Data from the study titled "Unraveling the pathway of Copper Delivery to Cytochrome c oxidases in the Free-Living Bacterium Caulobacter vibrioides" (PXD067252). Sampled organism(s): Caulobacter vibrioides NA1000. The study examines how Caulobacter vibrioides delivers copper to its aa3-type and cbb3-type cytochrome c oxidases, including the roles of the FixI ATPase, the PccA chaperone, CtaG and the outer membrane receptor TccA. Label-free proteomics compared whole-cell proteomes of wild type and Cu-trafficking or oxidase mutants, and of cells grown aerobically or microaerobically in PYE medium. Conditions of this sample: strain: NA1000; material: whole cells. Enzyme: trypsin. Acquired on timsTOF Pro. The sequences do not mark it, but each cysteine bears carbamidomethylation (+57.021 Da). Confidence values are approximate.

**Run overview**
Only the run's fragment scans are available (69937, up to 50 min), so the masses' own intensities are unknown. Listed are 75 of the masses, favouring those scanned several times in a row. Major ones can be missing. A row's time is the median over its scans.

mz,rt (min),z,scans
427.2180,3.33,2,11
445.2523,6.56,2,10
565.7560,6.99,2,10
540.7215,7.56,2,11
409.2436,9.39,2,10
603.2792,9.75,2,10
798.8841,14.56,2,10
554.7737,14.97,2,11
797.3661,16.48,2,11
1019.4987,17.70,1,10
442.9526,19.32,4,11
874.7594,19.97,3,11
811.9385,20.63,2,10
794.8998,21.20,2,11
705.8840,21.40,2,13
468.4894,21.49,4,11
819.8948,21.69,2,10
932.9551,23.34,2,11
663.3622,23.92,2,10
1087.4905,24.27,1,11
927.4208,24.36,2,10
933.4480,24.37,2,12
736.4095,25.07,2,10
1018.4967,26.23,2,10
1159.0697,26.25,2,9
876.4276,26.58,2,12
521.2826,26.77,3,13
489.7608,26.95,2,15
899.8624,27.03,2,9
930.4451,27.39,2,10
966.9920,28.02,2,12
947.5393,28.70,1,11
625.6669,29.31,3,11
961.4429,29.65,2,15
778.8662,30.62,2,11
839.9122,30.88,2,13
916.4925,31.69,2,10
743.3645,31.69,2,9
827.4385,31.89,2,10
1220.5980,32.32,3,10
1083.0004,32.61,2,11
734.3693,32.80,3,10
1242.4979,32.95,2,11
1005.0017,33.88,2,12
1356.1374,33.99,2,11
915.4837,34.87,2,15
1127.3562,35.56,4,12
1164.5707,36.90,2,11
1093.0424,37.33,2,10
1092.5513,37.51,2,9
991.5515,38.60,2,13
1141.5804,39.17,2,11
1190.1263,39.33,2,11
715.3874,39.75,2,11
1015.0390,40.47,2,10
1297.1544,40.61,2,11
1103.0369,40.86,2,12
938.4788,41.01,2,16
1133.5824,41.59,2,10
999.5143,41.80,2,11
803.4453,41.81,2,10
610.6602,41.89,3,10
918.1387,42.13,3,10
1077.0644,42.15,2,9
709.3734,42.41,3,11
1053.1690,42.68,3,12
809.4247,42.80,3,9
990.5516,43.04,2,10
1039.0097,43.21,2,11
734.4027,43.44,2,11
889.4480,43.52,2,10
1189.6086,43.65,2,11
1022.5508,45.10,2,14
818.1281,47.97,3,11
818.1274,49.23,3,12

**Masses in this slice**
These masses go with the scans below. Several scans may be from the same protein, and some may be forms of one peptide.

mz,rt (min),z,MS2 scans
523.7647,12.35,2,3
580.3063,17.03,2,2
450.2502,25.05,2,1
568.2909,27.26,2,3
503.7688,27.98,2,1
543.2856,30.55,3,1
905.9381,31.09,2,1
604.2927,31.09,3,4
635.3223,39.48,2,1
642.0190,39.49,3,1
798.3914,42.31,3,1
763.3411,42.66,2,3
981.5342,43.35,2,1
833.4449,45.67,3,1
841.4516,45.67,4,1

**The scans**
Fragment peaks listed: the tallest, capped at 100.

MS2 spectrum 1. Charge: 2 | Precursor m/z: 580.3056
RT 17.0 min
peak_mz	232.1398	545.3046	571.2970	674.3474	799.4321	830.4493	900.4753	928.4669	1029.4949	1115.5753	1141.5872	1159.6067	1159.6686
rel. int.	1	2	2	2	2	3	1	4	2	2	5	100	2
Assigned peaks:
| m/z | ion |
|---|---|
| 1159.61 | precursor |
| 928.47 | b_8 |
| 830.45 | y_7 |
| 571.30 | precursor-18^2 |
| 1029.49 | y_9-17 |
| 545.30 | y_5 |
| 799.43 | b_7 |
| 674.35 | y_6 |
| 232.14 | y_2 |
| 900.48 | a_8 |
Best candidate: LTDREIAEGR
ID confidence: 90%
Lower-ranked matches: -
Protein: Amidophosphoribosyltransferase (purF, A0A0H3C8U0)

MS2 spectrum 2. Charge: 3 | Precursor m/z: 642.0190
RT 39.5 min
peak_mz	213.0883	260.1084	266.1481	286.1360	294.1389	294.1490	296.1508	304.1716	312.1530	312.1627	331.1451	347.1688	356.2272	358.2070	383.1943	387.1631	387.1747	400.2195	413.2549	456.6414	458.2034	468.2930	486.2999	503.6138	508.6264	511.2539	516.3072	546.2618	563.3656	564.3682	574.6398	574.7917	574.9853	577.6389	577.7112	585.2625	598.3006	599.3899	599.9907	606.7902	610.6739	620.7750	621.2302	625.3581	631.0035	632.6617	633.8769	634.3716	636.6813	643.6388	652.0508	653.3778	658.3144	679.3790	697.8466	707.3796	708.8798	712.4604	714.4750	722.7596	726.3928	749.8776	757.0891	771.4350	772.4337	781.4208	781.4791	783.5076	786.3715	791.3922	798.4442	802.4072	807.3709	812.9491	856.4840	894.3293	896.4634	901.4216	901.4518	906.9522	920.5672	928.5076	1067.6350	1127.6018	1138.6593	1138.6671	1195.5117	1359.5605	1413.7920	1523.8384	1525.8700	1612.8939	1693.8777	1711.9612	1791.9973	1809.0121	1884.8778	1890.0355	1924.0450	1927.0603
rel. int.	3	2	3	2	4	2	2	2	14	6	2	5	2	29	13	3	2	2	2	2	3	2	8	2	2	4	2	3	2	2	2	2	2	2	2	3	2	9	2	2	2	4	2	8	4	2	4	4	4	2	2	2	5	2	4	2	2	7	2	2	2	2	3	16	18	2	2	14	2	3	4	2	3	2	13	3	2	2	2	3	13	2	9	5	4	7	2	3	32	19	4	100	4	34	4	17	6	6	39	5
Assigned peaks:
| m/z | ion |
|---|---|
| 1612.89 | y_15 |
| 1924.05 | precursor |
| 1711.96 | y_16 |
| 1413.79 | y_13 |
| 358.21 | y_4 |
| 1809.01 | y_17 |
| 771.44 | y_14^2 |
| 783.51 | y_8 |
| 312.15 | b_3 |
| 383.19 | b_4 |
| 920.57 | y_9 |
| 856.48 | y_16^2 |
| 599.39 | y_6 |
| 1067.64 | y_10 |
| 486.30 | y_5 |
| 625.36 | y_12-17^2 |
| 1138.67 | y_11 |
| 712.46 | y_7 |
| 658.31 | b_6 |
| 347.17 | internal-AQF |
| 1792.00 | y_17-17 |
| 633.88 | y_12^2 |
| 511.25 | b_5 |
| 798.44 | y_15-17^2 |
| 213.09 | b_2 |
| 786.37 | b_7 |
| 606.79 | b_11^2 |
| 294.15 | b_3-18 |
Best candidate: DPVAQFQAFHALLKPGGK
ID confidence: 99%
Lower-ranked matches: -
Protein: Methyltransferase (CCNA_01748, A0A0H3C8W5)

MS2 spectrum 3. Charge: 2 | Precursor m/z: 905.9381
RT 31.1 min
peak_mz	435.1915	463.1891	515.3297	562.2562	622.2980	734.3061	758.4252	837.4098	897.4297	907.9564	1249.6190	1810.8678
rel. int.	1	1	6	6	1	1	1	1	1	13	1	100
Assigned peaks:
| m/z | ion |
|---|---|
| 1810.87 | precursor |
| 515.33 | y_4 |
| 562.26 | b_5 |
| 435.19 | a_4 |
| 734.31 | b_7 |
| 837.41 | y_16^2 |
| 897.43 | precursor-17^2 |
| 758.43 | y_7 |
| 463.19 | b_4 |
| 1249.62 | y_12 |
Best candidate: HMGHVGDAFTGADLVQR
ID confidence: 90%
Lower-ranked matches: -
Protein: Amidophosphoribosyltransferase (purF, A0A0H3C8U0)

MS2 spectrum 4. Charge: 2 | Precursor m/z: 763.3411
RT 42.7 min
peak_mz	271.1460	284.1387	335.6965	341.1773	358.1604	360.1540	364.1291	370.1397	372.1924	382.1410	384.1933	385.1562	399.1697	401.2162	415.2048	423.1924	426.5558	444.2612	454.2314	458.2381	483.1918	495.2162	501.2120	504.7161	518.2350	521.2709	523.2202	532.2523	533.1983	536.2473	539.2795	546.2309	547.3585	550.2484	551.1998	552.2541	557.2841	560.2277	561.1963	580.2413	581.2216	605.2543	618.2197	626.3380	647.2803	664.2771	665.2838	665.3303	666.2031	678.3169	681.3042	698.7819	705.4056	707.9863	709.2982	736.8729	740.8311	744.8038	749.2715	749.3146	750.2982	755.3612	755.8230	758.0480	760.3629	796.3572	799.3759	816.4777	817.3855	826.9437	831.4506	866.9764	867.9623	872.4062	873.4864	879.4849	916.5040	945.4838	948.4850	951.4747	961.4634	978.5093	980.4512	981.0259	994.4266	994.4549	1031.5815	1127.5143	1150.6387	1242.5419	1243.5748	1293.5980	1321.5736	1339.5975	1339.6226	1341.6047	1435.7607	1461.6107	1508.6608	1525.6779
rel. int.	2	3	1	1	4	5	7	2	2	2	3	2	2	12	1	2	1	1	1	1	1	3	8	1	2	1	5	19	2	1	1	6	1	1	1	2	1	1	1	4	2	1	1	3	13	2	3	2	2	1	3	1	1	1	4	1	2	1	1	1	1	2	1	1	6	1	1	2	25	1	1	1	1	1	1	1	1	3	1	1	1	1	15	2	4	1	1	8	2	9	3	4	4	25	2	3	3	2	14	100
Assigned peaks:
| m/z | ion |
|---|---|
| 1525.68 | precursor |
| 1339.60 | y_11 |
| 817.39 | y_7 |
| 532.25 | y_4 |
| 980.45 | y_8 |
| 647.28 | y_5 |
| 401.22 | y_3 |
| 1242.54 | y_10 |
| 1127.51 | y_9 |
| 546.23 | b_4 |
| 760.36 | y_6 |
| 523.22 | internal-PDFY |
| 360.15 | internal-PDF |
| 580.24 | internal-PDFYG |
| 1321.57 | y_11-18 |
| 994.43 | b_8 |
| 709.30 | b_5 |
| 284.14 | b_2 |
| 681.30 | a_5 |
| 399.17 | b_3 |
| 518.24 | a_4 |
| 799.38 | y_7-18 |
Best candidate: WPDFYGIDMPER
ID confidence: 99%
Lower-ranked matches: -
Protein: Amidophosphoribosyltransferase (purF, A0A0H3C8U0)

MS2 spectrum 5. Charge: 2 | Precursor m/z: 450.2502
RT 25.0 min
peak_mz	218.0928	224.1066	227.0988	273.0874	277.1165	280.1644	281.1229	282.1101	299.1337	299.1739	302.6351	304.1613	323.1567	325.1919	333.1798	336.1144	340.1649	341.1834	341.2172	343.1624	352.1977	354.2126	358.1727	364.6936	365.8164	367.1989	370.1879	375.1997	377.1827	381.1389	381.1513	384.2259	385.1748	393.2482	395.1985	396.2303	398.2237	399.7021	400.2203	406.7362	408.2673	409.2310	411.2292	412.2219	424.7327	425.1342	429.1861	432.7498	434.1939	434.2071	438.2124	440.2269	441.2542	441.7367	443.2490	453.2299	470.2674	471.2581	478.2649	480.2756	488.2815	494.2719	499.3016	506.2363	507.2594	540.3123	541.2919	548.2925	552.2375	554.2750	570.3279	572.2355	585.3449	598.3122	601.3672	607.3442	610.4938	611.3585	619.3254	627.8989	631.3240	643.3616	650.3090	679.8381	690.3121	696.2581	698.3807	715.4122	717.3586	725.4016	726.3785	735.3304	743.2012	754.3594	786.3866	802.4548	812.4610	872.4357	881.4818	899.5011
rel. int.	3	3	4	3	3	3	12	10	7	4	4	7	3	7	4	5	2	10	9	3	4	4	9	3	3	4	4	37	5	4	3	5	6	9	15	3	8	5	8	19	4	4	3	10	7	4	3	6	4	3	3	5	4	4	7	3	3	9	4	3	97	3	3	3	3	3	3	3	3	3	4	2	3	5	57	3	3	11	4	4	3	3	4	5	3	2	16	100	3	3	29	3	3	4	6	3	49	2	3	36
Assigned peaks:
| m/z | ion |
|---|---|
| 715.41 | y_6 |
| 488.28 | y_4 |
| 601.37 | y_5 |
| 812.46 | y_7 |
| 375.20 | y_3 |
| 899.50 | precursor |
| 406.74 | y_7^2 |
| 698.38 | y_6-17 |
| 395.20 | b_4-17 |
| 281.12 | b_3-18 |
| 412.22 | b_4 |
| 282.11 | b_3-17 |
| 358.17 | y_3-17 |
| 341.22 | internal-NIL |
| 471.26 | y_4-17 |
| 398.22 | y_7-17^2 |
| 304.16 | y_2 |
| 299.13 | b_3 |
| 384.23 | a_4 |
| 441.74 | precursor-17^2 |
| 441.25 | precursor-18^2 |
| 470.27 | y_4-18 |
Best candidate: SPNILAER
ID confidence: 99%
Lower-ranked matches: -
Protein: Methyltransferase (CCNA_01748, A0A0H3C8W5)

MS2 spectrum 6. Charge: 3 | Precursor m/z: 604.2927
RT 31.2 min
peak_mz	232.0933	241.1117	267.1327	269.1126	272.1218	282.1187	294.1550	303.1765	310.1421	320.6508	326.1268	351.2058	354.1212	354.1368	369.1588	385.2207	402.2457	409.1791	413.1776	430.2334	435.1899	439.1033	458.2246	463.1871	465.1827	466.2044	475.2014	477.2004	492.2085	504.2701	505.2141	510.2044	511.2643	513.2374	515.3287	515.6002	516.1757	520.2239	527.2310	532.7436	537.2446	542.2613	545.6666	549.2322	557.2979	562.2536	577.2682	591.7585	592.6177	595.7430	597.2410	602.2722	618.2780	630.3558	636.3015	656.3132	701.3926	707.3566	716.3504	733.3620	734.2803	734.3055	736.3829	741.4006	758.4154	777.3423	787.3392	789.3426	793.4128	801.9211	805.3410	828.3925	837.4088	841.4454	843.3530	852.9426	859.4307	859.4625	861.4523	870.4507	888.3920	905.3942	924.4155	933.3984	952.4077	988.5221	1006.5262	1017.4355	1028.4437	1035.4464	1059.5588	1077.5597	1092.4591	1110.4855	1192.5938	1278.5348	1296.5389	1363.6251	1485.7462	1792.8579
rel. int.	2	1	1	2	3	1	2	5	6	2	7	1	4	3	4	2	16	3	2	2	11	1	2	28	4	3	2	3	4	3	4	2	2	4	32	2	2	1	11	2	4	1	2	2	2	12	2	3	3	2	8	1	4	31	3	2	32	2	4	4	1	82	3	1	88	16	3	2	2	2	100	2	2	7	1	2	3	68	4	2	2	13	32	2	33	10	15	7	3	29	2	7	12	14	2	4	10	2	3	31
The same neutral mass as scan 3, in a different charge state and at about the same time. The peaks in common include scan 3's b_4, b_5, b_7, y_4, y_7 and y_16^2.
Assigned peaks:
| m/z | ion |
|---|---|
| 805.34 | b_8 |
| 758.42 | y_7 |
| 734.31 | b_7 |
| 859.46 | y_8 |
| 952.41 | b_9 |
| 515.33 | y_4 |
| 701.39 | y_6 |
| 924.42 | a_9 |
| 630.36 | y_5 |
| 1035.45 | b_10-18 |
| 463.19 | b_4 |
| 402.25 | y_3 |
| 777.34 | a_8 |
| 1006.53 | y_9 |
| 1110.49 | b_11 |
| 562.25 | b_5 |
| 1092.46 | b_11-18 |
| 527.23 | b_10^2 |
| 435.19 | a_4 |
| 1296.54 | b_13 |
| 988.52 | y_9-18 |
| 1077.56 | y_10 |
| 841.45 | y_8-18 |
| 326.13 | b_3 |
| 310.14 | b_6^2 |
| 303.18 | y_2 |
| 1278.53 | b_13-18 |
| 272.12 | internal-VGD |
| 1485.75 | y_14 |
| 409.18 | internal-HVGD |
| 837.41 | y_16^2 |
| 385.22 | y_3-17 |
| 294.16 | internal-GHV |
| 232.09 | b_4^2 |
| 828.39 | y_16-18^2 |
| 1059.56 | y_10-18 |
| 1192.59 | y_11 |
| 430.23 | y_8^2 |
| 241.11 | a_2 |
Best candidate: HMGHVGDAFTGADLVQR
ID confidence: 99%
Lower-ranked matches: -
Protein: Amidophosphoribosyltransferase (purF, A0A0H3C8U0)

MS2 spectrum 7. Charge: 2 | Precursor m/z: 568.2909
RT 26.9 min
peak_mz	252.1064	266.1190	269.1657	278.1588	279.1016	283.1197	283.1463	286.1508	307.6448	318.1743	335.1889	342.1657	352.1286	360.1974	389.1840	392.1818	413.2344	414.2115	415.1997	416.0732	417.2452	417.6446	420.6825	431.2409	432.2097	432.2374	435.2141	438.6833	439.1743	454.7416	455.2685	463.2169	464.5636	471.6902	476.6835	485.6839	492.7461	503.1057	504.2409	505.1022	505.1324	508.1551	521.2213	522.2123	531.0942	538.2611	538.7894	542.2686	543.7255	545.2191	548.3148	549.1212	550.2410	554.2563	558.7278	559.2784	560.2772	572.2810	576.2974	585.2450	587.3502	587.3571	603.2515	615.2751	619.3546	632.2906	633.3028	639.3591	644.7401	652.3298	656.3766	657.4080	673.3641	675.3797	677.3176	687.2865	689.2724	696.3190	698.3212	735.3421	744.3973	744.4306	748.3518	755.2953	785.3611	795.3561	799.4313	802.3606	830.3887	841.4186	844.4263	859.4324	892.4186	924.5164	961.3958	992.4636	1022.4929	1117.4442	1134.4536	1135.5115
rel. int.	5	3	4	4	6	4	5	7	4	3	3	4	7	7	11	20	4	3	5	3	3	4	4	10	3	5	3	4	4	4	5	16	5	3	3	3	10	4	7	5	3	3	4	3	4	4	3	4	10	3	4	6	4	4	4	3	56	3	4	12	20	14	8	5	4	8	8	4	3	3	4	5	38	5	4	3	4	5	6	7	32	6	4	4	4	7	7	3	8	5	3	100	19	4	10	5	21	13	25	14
Assigned peaks:
| m/z | ion |
|---|---|
| 859.43 | y_8 |
| 560.28 | y_5 |
| 673.36 | y_6 |
| 744.40 | y_7 |
| 1022.49 | y_9 |
| 392.18 | b_3 |
| 463.22 | b_4 |
| 431.24 | y_4 |
| 360.20 | y_3 |
| 286.15 | y_2-17 |
| 841.42 | y_8-18 |
| 542.27 | y_5-18 |
| 576.30 | b_5 |
| 414.21 | y_4-17 |
| 559.28 | precursor-18^2 |
Best candidate: LYDALEAGQR
ID confidence: 99%
Lower-ranked matches: -
Protein: Amidophosphoribosyltransferase (purF, A0A0H3C8U0)

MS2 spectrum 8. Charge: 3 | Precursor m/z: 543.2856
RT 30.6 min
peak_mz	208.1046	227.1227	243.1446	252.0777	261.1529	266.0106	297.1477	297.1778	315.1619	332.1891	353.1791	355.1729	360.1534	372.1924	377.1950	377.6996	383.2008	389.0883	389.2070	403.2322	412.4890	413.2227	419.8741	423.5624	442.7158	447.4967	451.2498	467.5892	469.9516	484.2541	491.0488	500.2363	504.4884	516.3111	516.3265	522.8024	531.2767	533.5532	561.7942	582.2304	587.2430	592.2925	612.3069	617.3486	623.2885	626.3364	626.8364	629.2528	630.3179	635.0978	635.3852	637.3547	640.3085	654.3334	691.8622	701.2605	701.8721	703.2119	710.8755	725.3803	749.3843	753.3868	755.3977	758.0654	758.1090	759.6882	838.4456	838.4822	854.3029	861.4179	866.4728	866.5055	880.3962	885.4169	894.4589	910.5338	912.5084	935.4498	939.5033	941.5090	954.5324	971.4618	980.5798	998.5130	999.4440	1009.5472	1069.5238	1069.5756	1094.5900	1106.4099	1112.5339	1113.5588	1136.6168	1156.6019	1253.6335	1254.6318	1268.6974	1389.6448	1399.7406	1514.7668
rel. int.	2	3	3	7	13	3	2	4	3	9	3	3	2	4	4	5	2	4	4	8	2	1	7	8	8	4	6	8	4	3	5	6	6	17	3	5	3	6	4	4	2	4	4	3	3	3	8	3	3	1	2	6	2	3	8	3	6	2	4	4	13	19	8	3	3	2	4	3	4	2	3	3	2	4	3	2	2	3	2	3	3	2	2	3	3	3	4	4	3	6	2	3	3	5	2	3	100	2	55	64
Assigned peaks:
| m/z | ion |
|---|---|
| 1268.70 | y_11 |
| 1514.77 | y_13 |
| 1399.74 | y_12 |
| 753.39 | internal-PEREQL |
| 516.31 | y_5 |
| 261.15 | y_2 |
| 749.38 | y_13-17^2 |
| 332.19 | y_3 |
| 691.86 | y_12-17^2 |
| 403.23 | y_4 |
| 500.24 | b_8^2 |
| 999.44 | b_8 |
| 626.34 | y_11-17^2 |
| 315.16 | y_3-17 |
| 243.14 | y_2-18 |
| 383.20 | internal-PER |
| 640.31 | b_11-17^2 |
| 1112.53 | b_9 |
| 360.15 | b_3 |
| 971.46 | a_8 |
Best candidate: IDMPEREQLLAANK
ID confidence: 99%
Lower-ranked matches: -
Protein: Amidophosphoribosyltransferase (purF, A0A0H3C8U0)

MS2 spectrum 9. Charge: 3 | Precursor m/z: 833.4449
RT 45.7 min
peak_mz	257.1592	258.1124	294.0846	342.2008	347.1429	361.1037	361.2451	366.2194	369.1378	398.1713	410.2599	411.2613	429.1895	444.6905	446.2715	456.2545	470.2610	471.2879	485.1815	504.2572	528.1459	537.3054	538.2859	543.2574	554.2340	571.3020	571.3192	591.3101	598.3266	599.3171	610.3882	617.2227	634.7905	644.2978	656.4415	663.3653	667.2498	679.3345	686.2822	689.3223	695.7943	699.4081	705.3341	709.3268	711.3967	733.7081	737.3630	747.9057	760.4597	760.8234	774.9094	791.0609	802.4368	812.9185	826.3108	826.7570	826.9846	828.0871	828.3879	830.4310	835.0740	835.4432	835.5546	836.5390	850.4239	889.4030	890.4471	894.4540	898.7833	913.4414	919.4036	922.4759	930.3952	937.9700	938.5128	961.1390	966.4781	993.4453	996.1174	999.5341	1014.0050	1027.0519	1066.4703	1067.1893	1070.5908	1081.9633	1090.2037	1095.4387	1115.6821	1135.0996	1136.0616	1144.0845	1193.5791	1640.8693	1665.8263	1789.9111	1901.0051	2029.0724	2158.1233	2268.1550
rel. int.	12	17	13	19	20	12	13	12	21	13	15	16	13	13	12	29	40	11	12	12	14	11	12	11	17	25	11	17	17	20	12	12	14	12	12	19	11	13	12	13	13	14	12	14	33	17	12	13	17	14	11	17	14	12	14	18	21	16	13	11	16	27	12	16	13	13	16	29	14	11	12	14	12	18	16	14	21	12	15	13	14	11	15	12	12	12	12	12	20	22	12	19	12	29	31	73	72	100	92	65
Assigned peaks:
| m/z | ion |
|---|---|
| 2029.07 | y_19 |
| 2158.12 | y_20 |
| 1901.01 | y_17 |
| 2268.16 | y_21-18 |
| 470.26 | b_4 |
| 711.40 | b_7 |
| 1640.87 | y_15 |
| 894.45 | y_16^2 |
| 598.33 | b_6 |
| 1014.01 | b_19^2 |
| 747.91 | y_14-18^2 |
| 835.55 | y_7 |
Best candidate: LVQEGAIFQSTSDSEAILHLIAR
ID confidence: 90%
Lower-ranked matches: -
Protein: Amidophosphoribosyltransferase (purF, A0A0H3C8U0)

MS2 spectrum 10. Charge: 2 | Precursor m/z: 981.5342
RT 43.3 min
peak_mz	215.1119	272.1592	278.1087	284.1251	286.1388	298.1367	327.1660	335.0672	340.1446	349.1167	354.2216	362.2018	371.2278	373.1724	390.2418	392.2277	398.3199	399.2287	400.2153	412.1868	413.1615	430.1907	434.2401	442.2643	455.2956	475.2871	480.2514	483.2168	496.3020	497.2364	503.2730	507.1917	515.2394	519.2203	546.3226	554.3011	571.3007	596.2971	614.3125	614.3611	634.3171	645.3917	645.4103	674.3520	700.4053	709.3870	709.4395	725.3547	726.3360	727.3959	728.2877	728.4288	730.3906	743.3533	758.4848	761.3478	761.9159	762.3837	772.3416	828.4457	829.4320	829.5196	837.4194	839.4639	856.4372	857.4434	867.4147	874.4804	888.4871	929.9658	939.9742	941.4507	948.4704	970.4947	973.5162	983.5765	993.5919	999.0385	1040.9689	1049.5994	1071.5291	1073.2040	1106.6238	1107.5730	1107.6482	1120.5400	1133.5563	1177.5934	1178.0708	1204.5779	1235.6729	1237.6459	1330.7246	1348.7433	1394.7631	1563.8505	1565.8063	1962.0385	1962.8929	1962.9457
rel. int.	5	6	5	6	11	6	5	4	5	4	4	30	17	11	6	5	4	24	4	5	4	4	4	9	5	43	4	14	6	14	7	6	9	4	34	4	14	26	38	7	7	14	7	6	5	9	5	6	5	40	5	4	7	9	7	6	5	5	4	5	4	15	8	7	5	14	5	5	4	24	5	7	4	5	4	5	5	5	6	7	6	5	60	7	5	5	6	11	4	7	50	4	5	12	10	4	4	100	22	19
Assigned peaks:
| m/z | ion |
|---|---|
| 1106.62 | y_11 |
| 1235.67 | y_12 |
| 475.29 | y_4 |
| 727.40 | b_7 |
| 614.31 | b_6 |
| 546.32 | y_5 |
| 362.20 | y_3 |
| 596.30 | b_6-18 |
| 399.23 | b_4 |
| 371.23 | a_4 |
| 829.52 | y_8 |
| 645.39 | y_6 |
| 1348.74 | y_13 |
| 286.14 | b_3 |
| 709.39 | b_7-18 |
| 442.26 | internal-ISQI |
| 1049.60 | y_10 |
| 730.39 | y_14-17^2 |
| 758.48 | y_7 |
| 1204.58 | b_12 |
| 1133.56 | b_11 |
| 272.16 | internal-AIS |
| 1330.72 | y_13-18 |
| 856.44 | b_8 |
| 874.48 | y_17^2 |
| 828.45 | a_8 |
| 970.49 | b_10 |
| 400.22 | internal-AISQ |
| 1563.85 | y_15 |
Best candidate: VDAISQIEGGYALVAITNK
ID confidence: 99%
Lower-ranked matches: -
Protein: Amidophosphoribosyltransferase (purF, A0A0H3C8U0)

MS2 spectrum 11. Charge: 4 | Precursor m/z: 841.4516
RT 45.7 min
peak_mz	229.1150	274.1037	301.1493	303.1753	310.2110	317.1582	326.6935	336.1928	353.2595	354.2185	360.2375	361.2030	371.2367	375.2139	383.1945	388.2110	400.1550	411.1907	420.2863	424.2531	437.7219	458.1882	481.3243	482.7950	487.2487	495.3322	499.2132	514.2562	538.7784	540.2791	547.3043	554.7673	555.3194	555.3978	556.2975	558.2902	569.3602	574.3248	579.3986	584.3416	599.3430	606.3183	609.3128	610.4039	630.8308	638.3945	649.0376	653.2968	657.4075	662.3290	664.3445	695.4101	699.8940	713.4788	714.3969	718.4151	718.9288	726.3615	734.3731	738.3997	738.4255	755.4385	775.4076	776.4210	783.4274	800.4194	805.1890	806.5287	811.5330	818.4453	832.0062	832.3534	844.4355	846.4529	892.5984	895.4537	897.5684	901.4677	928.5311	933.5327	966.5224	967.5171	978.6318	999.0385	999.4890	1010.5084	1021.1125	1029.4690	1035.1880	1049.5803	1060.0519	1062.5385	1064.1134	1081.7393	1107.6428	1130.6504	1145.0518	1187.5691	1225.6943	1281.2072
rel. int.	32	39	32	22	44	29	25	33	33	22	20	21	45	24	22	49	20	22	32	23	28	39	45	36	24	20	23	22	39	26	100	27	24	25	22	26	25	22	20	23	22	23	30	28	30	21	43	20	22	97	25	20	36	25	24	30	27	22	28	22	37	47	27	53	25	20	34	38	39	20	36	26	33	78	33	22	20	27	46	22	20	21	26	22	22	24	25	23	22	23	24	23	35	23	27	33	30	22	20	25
Assigned peaks:
| m/z | ion |
|---|---|
| 547.30 | y_5 |
| 662.33 | y_6 |
| 846.45 | y_8 |
| 388.21 | y_7^2 |
| 928.53 | b_18^2 |
| 1064.11 | b_21^2 |
| 1145.05 | y_22^2 |
| 775.41 | y_7 |
| 326.69 | b_6^2 |
| 375.21 | b_7^2 |
| 383.19 | b_4 |
| 303.18 | y_3 |
| 653.30 | y_12-18^2 |
Best candidate: DPLGIRPLVLGDLDGKPVLASETCALDMIGAR
ID confidence: 90%
Lower-ranked matches: -
Protein: Amidophosphoribosyltransferase (purF, A0A0H3C8U0)

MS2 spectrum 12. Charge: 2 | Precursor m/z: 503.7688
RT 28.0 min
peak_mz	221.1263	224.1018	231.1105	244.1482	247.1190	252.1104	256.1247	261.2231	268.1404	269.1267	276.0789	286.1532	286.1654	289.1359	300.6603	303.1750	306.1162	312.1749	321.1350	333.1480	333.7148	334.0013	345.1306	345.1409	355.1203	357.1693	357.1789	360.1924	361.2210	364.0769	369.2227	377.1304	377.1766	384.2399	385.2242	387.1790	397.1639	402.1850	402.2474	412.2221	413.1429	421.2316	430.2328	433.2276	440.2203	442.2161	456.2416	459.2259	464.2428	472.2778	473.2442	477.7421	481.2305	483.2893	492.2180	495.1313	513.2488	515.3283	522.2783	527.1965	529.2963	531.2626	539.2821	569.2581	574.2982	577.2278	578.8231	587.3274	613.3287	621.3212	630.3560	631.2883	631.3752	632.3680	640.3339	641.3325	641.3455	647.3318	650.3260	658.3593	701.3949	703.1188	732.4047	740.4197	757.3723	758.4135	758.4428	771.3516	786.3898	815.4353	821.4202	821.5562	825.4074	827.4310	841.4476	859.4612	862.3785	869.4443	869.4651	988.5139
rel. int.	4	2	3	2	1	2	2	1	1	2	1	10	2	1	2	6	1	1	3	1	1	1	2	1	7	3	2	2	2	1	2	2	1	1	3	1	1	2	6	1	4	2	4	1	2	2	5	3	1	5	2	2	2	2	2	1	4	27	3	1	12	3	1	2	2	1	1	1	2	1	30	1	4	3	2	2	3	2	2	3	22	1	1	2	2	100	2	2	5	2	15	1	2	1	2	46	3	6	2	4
Against scan 6, this peptide measures about 804.33 Da lighter. The peaks in common include that scan's y_2, y_3, y_4, y_5, y_6, y_7, y_8 and y_8^2. Shifted by that mass: scan 6's b_13 to 492.22 (b_5 here).
Assigned peaks:
| m/z | ion |
|---|---|
| 758.41 | y_7 |
| 859.46 | y_8 |
| 630.36 | y_5 |
| 515.33 | y_4 |
| 701.39 | y_6 |
| 286.15 | y_2-17 |
| 402.25 | y_3 |
| 303.18 | y_2 |
| 456.24 | internal-DLVQ |
| 430.23 | y_8^2 |
| 221.13 | a_2 |
| 231.11 | b_2-18 |
| 385.22 | y_3-17 |
| 357.18 | internal-GADL |
| 613.33 | y_5-17 |
| 492.22 | b_5 |
| 841.45 | y_8-18 |
| 421.23 | y_8-18^2 |
| 345.14 | internal-TGAD |
| 377.18 | b_4 |
Best candidate: FTGADLVQR
ID confidence: 99%
Lower-ranked matches: -
Protein: Amidophosphoribosyltransferase (purF, A0A0H3C8U0)

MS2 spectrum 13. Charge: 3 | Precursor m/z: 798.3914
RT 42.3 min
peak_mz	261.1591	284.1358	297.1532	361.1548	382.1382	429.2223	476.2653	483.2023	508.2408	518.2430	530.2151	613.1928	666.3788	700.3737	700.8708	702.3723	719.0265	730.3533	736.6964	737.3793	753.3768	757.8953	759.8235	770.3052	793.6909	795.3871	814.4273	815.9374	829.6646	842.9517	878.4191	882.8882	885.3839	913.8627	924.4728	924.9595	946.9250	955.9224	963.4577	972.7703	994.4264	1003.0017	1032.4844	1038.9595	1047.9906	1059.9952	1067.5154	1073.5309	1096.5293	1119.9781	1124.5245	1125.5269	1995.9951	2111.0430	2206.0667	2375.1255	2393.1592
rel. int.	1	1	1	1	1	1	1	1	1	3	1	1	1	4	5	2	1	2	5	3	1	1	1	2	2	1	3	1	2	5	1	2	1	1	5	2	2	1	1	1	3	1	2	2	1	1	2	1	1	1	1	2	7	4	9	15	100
Assigned peaks:
| m/z | ion |
|---|---|
| 2393.16 | precursor |
| 924.47 | y_16^2 |
| 842.95 | y_15^2 |
| 700.87 | y_12^2 isotope |
| 700.37 | y_12^2 |
| 994.43 | b_8 |
| 814.43 | y_14^2 |
| 882.89 | b_14^2 |
| 757.90 | y_13^2 |
| 284.14 | b_2 |
| 261.16 | y_2 |
Best candidate: WPDFYGIDMPEREQLLAANK
ID confidence: 90%
Lower-ranked matches: -
Protein: Amidophosphoribosyltransferase (purF, A0A0H3C8U0)

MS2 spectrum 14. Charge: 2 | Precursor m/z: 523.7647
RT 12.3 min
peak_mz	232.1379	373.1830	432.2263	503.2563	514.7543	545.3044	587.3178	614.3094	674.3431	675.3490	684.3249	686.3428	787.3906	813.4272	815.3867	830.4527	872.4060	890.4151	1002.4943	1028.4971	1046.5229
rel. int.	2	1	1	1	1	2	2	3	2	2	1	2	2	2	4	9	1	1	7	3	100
Compared with scan 1, this peptide measures about 113.08 Da lighter. Shared peaks include scan 1's y_2, y_5, y_6 and y_7. Shifted by that mass: scan 1's b_7 to 686.34 (b_6 here), b_8 to 815.39 (b_7 here).
Assigned peaks:
| m/z | ion |
|---|---|
| 1046.52 | precursor |
| 830.45 | y_7 |
| 815.39 | b_7 |
| 787.39 | a_7 |
| 674.34 | y_6 |
| 545.30 | y_5 |
| 686.34 | b_6 |
| 232.14 | y_2 |
| 813.43 | y_7-17 |
| 514.75 | precursor-18^2 |
| 432.23 | y_4 |
| 373.18 | b_3 |
| 872.41 | b_8 |
Best candidate: TDREIAEGR
ID confidence: 99%
Lower-ranked matches: -
Protein: Amidophosphoribosyltransferase (purF, A0A0H3C8U0)

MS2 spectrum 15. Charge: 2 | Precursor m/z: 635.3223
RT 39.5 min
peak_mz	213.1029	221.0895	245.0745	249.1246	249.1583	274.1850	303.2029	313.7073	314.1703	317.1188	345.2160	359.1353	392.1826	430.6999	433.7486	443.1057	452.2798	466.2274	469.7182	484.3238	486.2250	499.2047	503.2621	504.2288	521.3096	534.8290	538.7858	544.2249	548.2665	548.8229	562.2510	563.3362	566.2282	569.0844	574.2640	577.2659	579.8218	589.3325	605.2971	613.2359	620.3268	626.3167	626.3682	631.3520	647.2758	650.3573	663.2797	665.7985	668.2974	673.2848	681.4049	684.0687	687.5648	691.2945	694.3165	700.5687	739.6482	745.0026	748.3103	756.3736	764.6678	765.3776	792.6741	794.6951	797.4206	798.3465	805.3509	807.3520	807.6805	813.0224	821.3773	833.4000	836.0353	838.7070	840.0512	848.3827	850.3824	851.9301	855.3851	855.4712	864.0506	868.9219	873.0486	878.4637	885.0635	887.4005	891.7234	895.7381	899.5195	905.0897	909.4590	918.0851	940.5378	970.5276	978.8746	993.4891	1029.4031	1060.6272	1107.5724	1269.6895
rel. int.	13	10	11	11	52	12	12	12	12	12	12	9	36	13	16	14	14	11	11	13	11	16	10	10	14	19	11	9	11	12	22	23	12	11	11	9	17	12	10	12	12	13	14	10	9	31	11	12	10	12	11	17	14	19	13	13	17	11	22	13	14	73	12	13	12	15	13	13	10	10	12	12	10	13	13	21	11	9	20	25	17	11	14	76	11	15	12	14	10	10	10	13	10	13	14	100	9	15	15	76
Assigned peaks:
| m/z | ion |
|---|---|
| 993.49 | y_9 |
| 878.46 | y_8 |
| 765.38 | y_7 |
| 249.16 | a_2 |
| 392.18 | b_3 |
| 650.36 | y_6 |
| 521.31 | y_5 |
| 626.32 | precursor-18^2 |
| 303.20 | y_3 |
Best candidate: YLDLDEAFVGK
ID confidence: 99%
Lower-ranked matches: -
Protein: Methyltransferase (CCNA_01748, A0A0H3C8W5)

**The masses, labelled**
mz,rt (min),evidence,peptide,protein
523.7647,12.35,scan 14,TDREIAEGR,purF
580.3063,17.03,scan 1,LTDREIAEGR,purF
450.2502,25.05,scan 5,SPNILAER,Methyltransferase (A0A0H3C8W5)
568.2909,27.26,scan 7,LYDALEAGQR,purF
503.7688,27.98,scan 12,FTGADLVQR,purF
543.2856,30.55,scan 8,IDMPEREQLLAANK,purF
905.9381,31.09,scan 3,HMGHVGDAFTGADLVQR,purF
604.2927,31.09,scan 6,HMGHVGDAFTGADLVQR,purF
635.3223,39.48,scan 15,YLDLDEAFVGK,Methyltransferase (A0A0H3C8W5)
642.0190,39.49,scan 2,DPVAQFQAFHALLKPGGK,Methyltransferase (A0A0H3C8W5)
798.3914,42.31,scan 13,WPDFYGIDMPEREQLLAANK,purF
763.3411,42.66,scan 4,WPDFYGIDMPER,purF
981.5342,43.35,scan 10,VDAISQIEGGYALVAITNK,purF
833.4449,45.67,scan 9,LVQEGAIFQSTSDSEAILHLIAR,purF
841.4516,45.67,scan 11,DPLGIRPLVLGDLDGKPVLASETCALDMIGAR,purF

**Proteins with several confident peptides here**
- Scans 1, 3, 4, 6, 7, 8, 9, 10, 11, 12, 13 and 14: 11 peptides of Amidophosphoribosyltransferase (purF, A0A0H3C8U0). These scans cover residues 73-89, 142-164, 175-193, 200-231, 407-426, 448-457 and 477-486 of its 500 residues.
- Scans 2, 5 and 15: 3 peptides of Methyltransferase (CCNA_01748, A0A0H3C8W5). These scans cover residues 131-141, 237-254 and 280-287 of its 309 residues.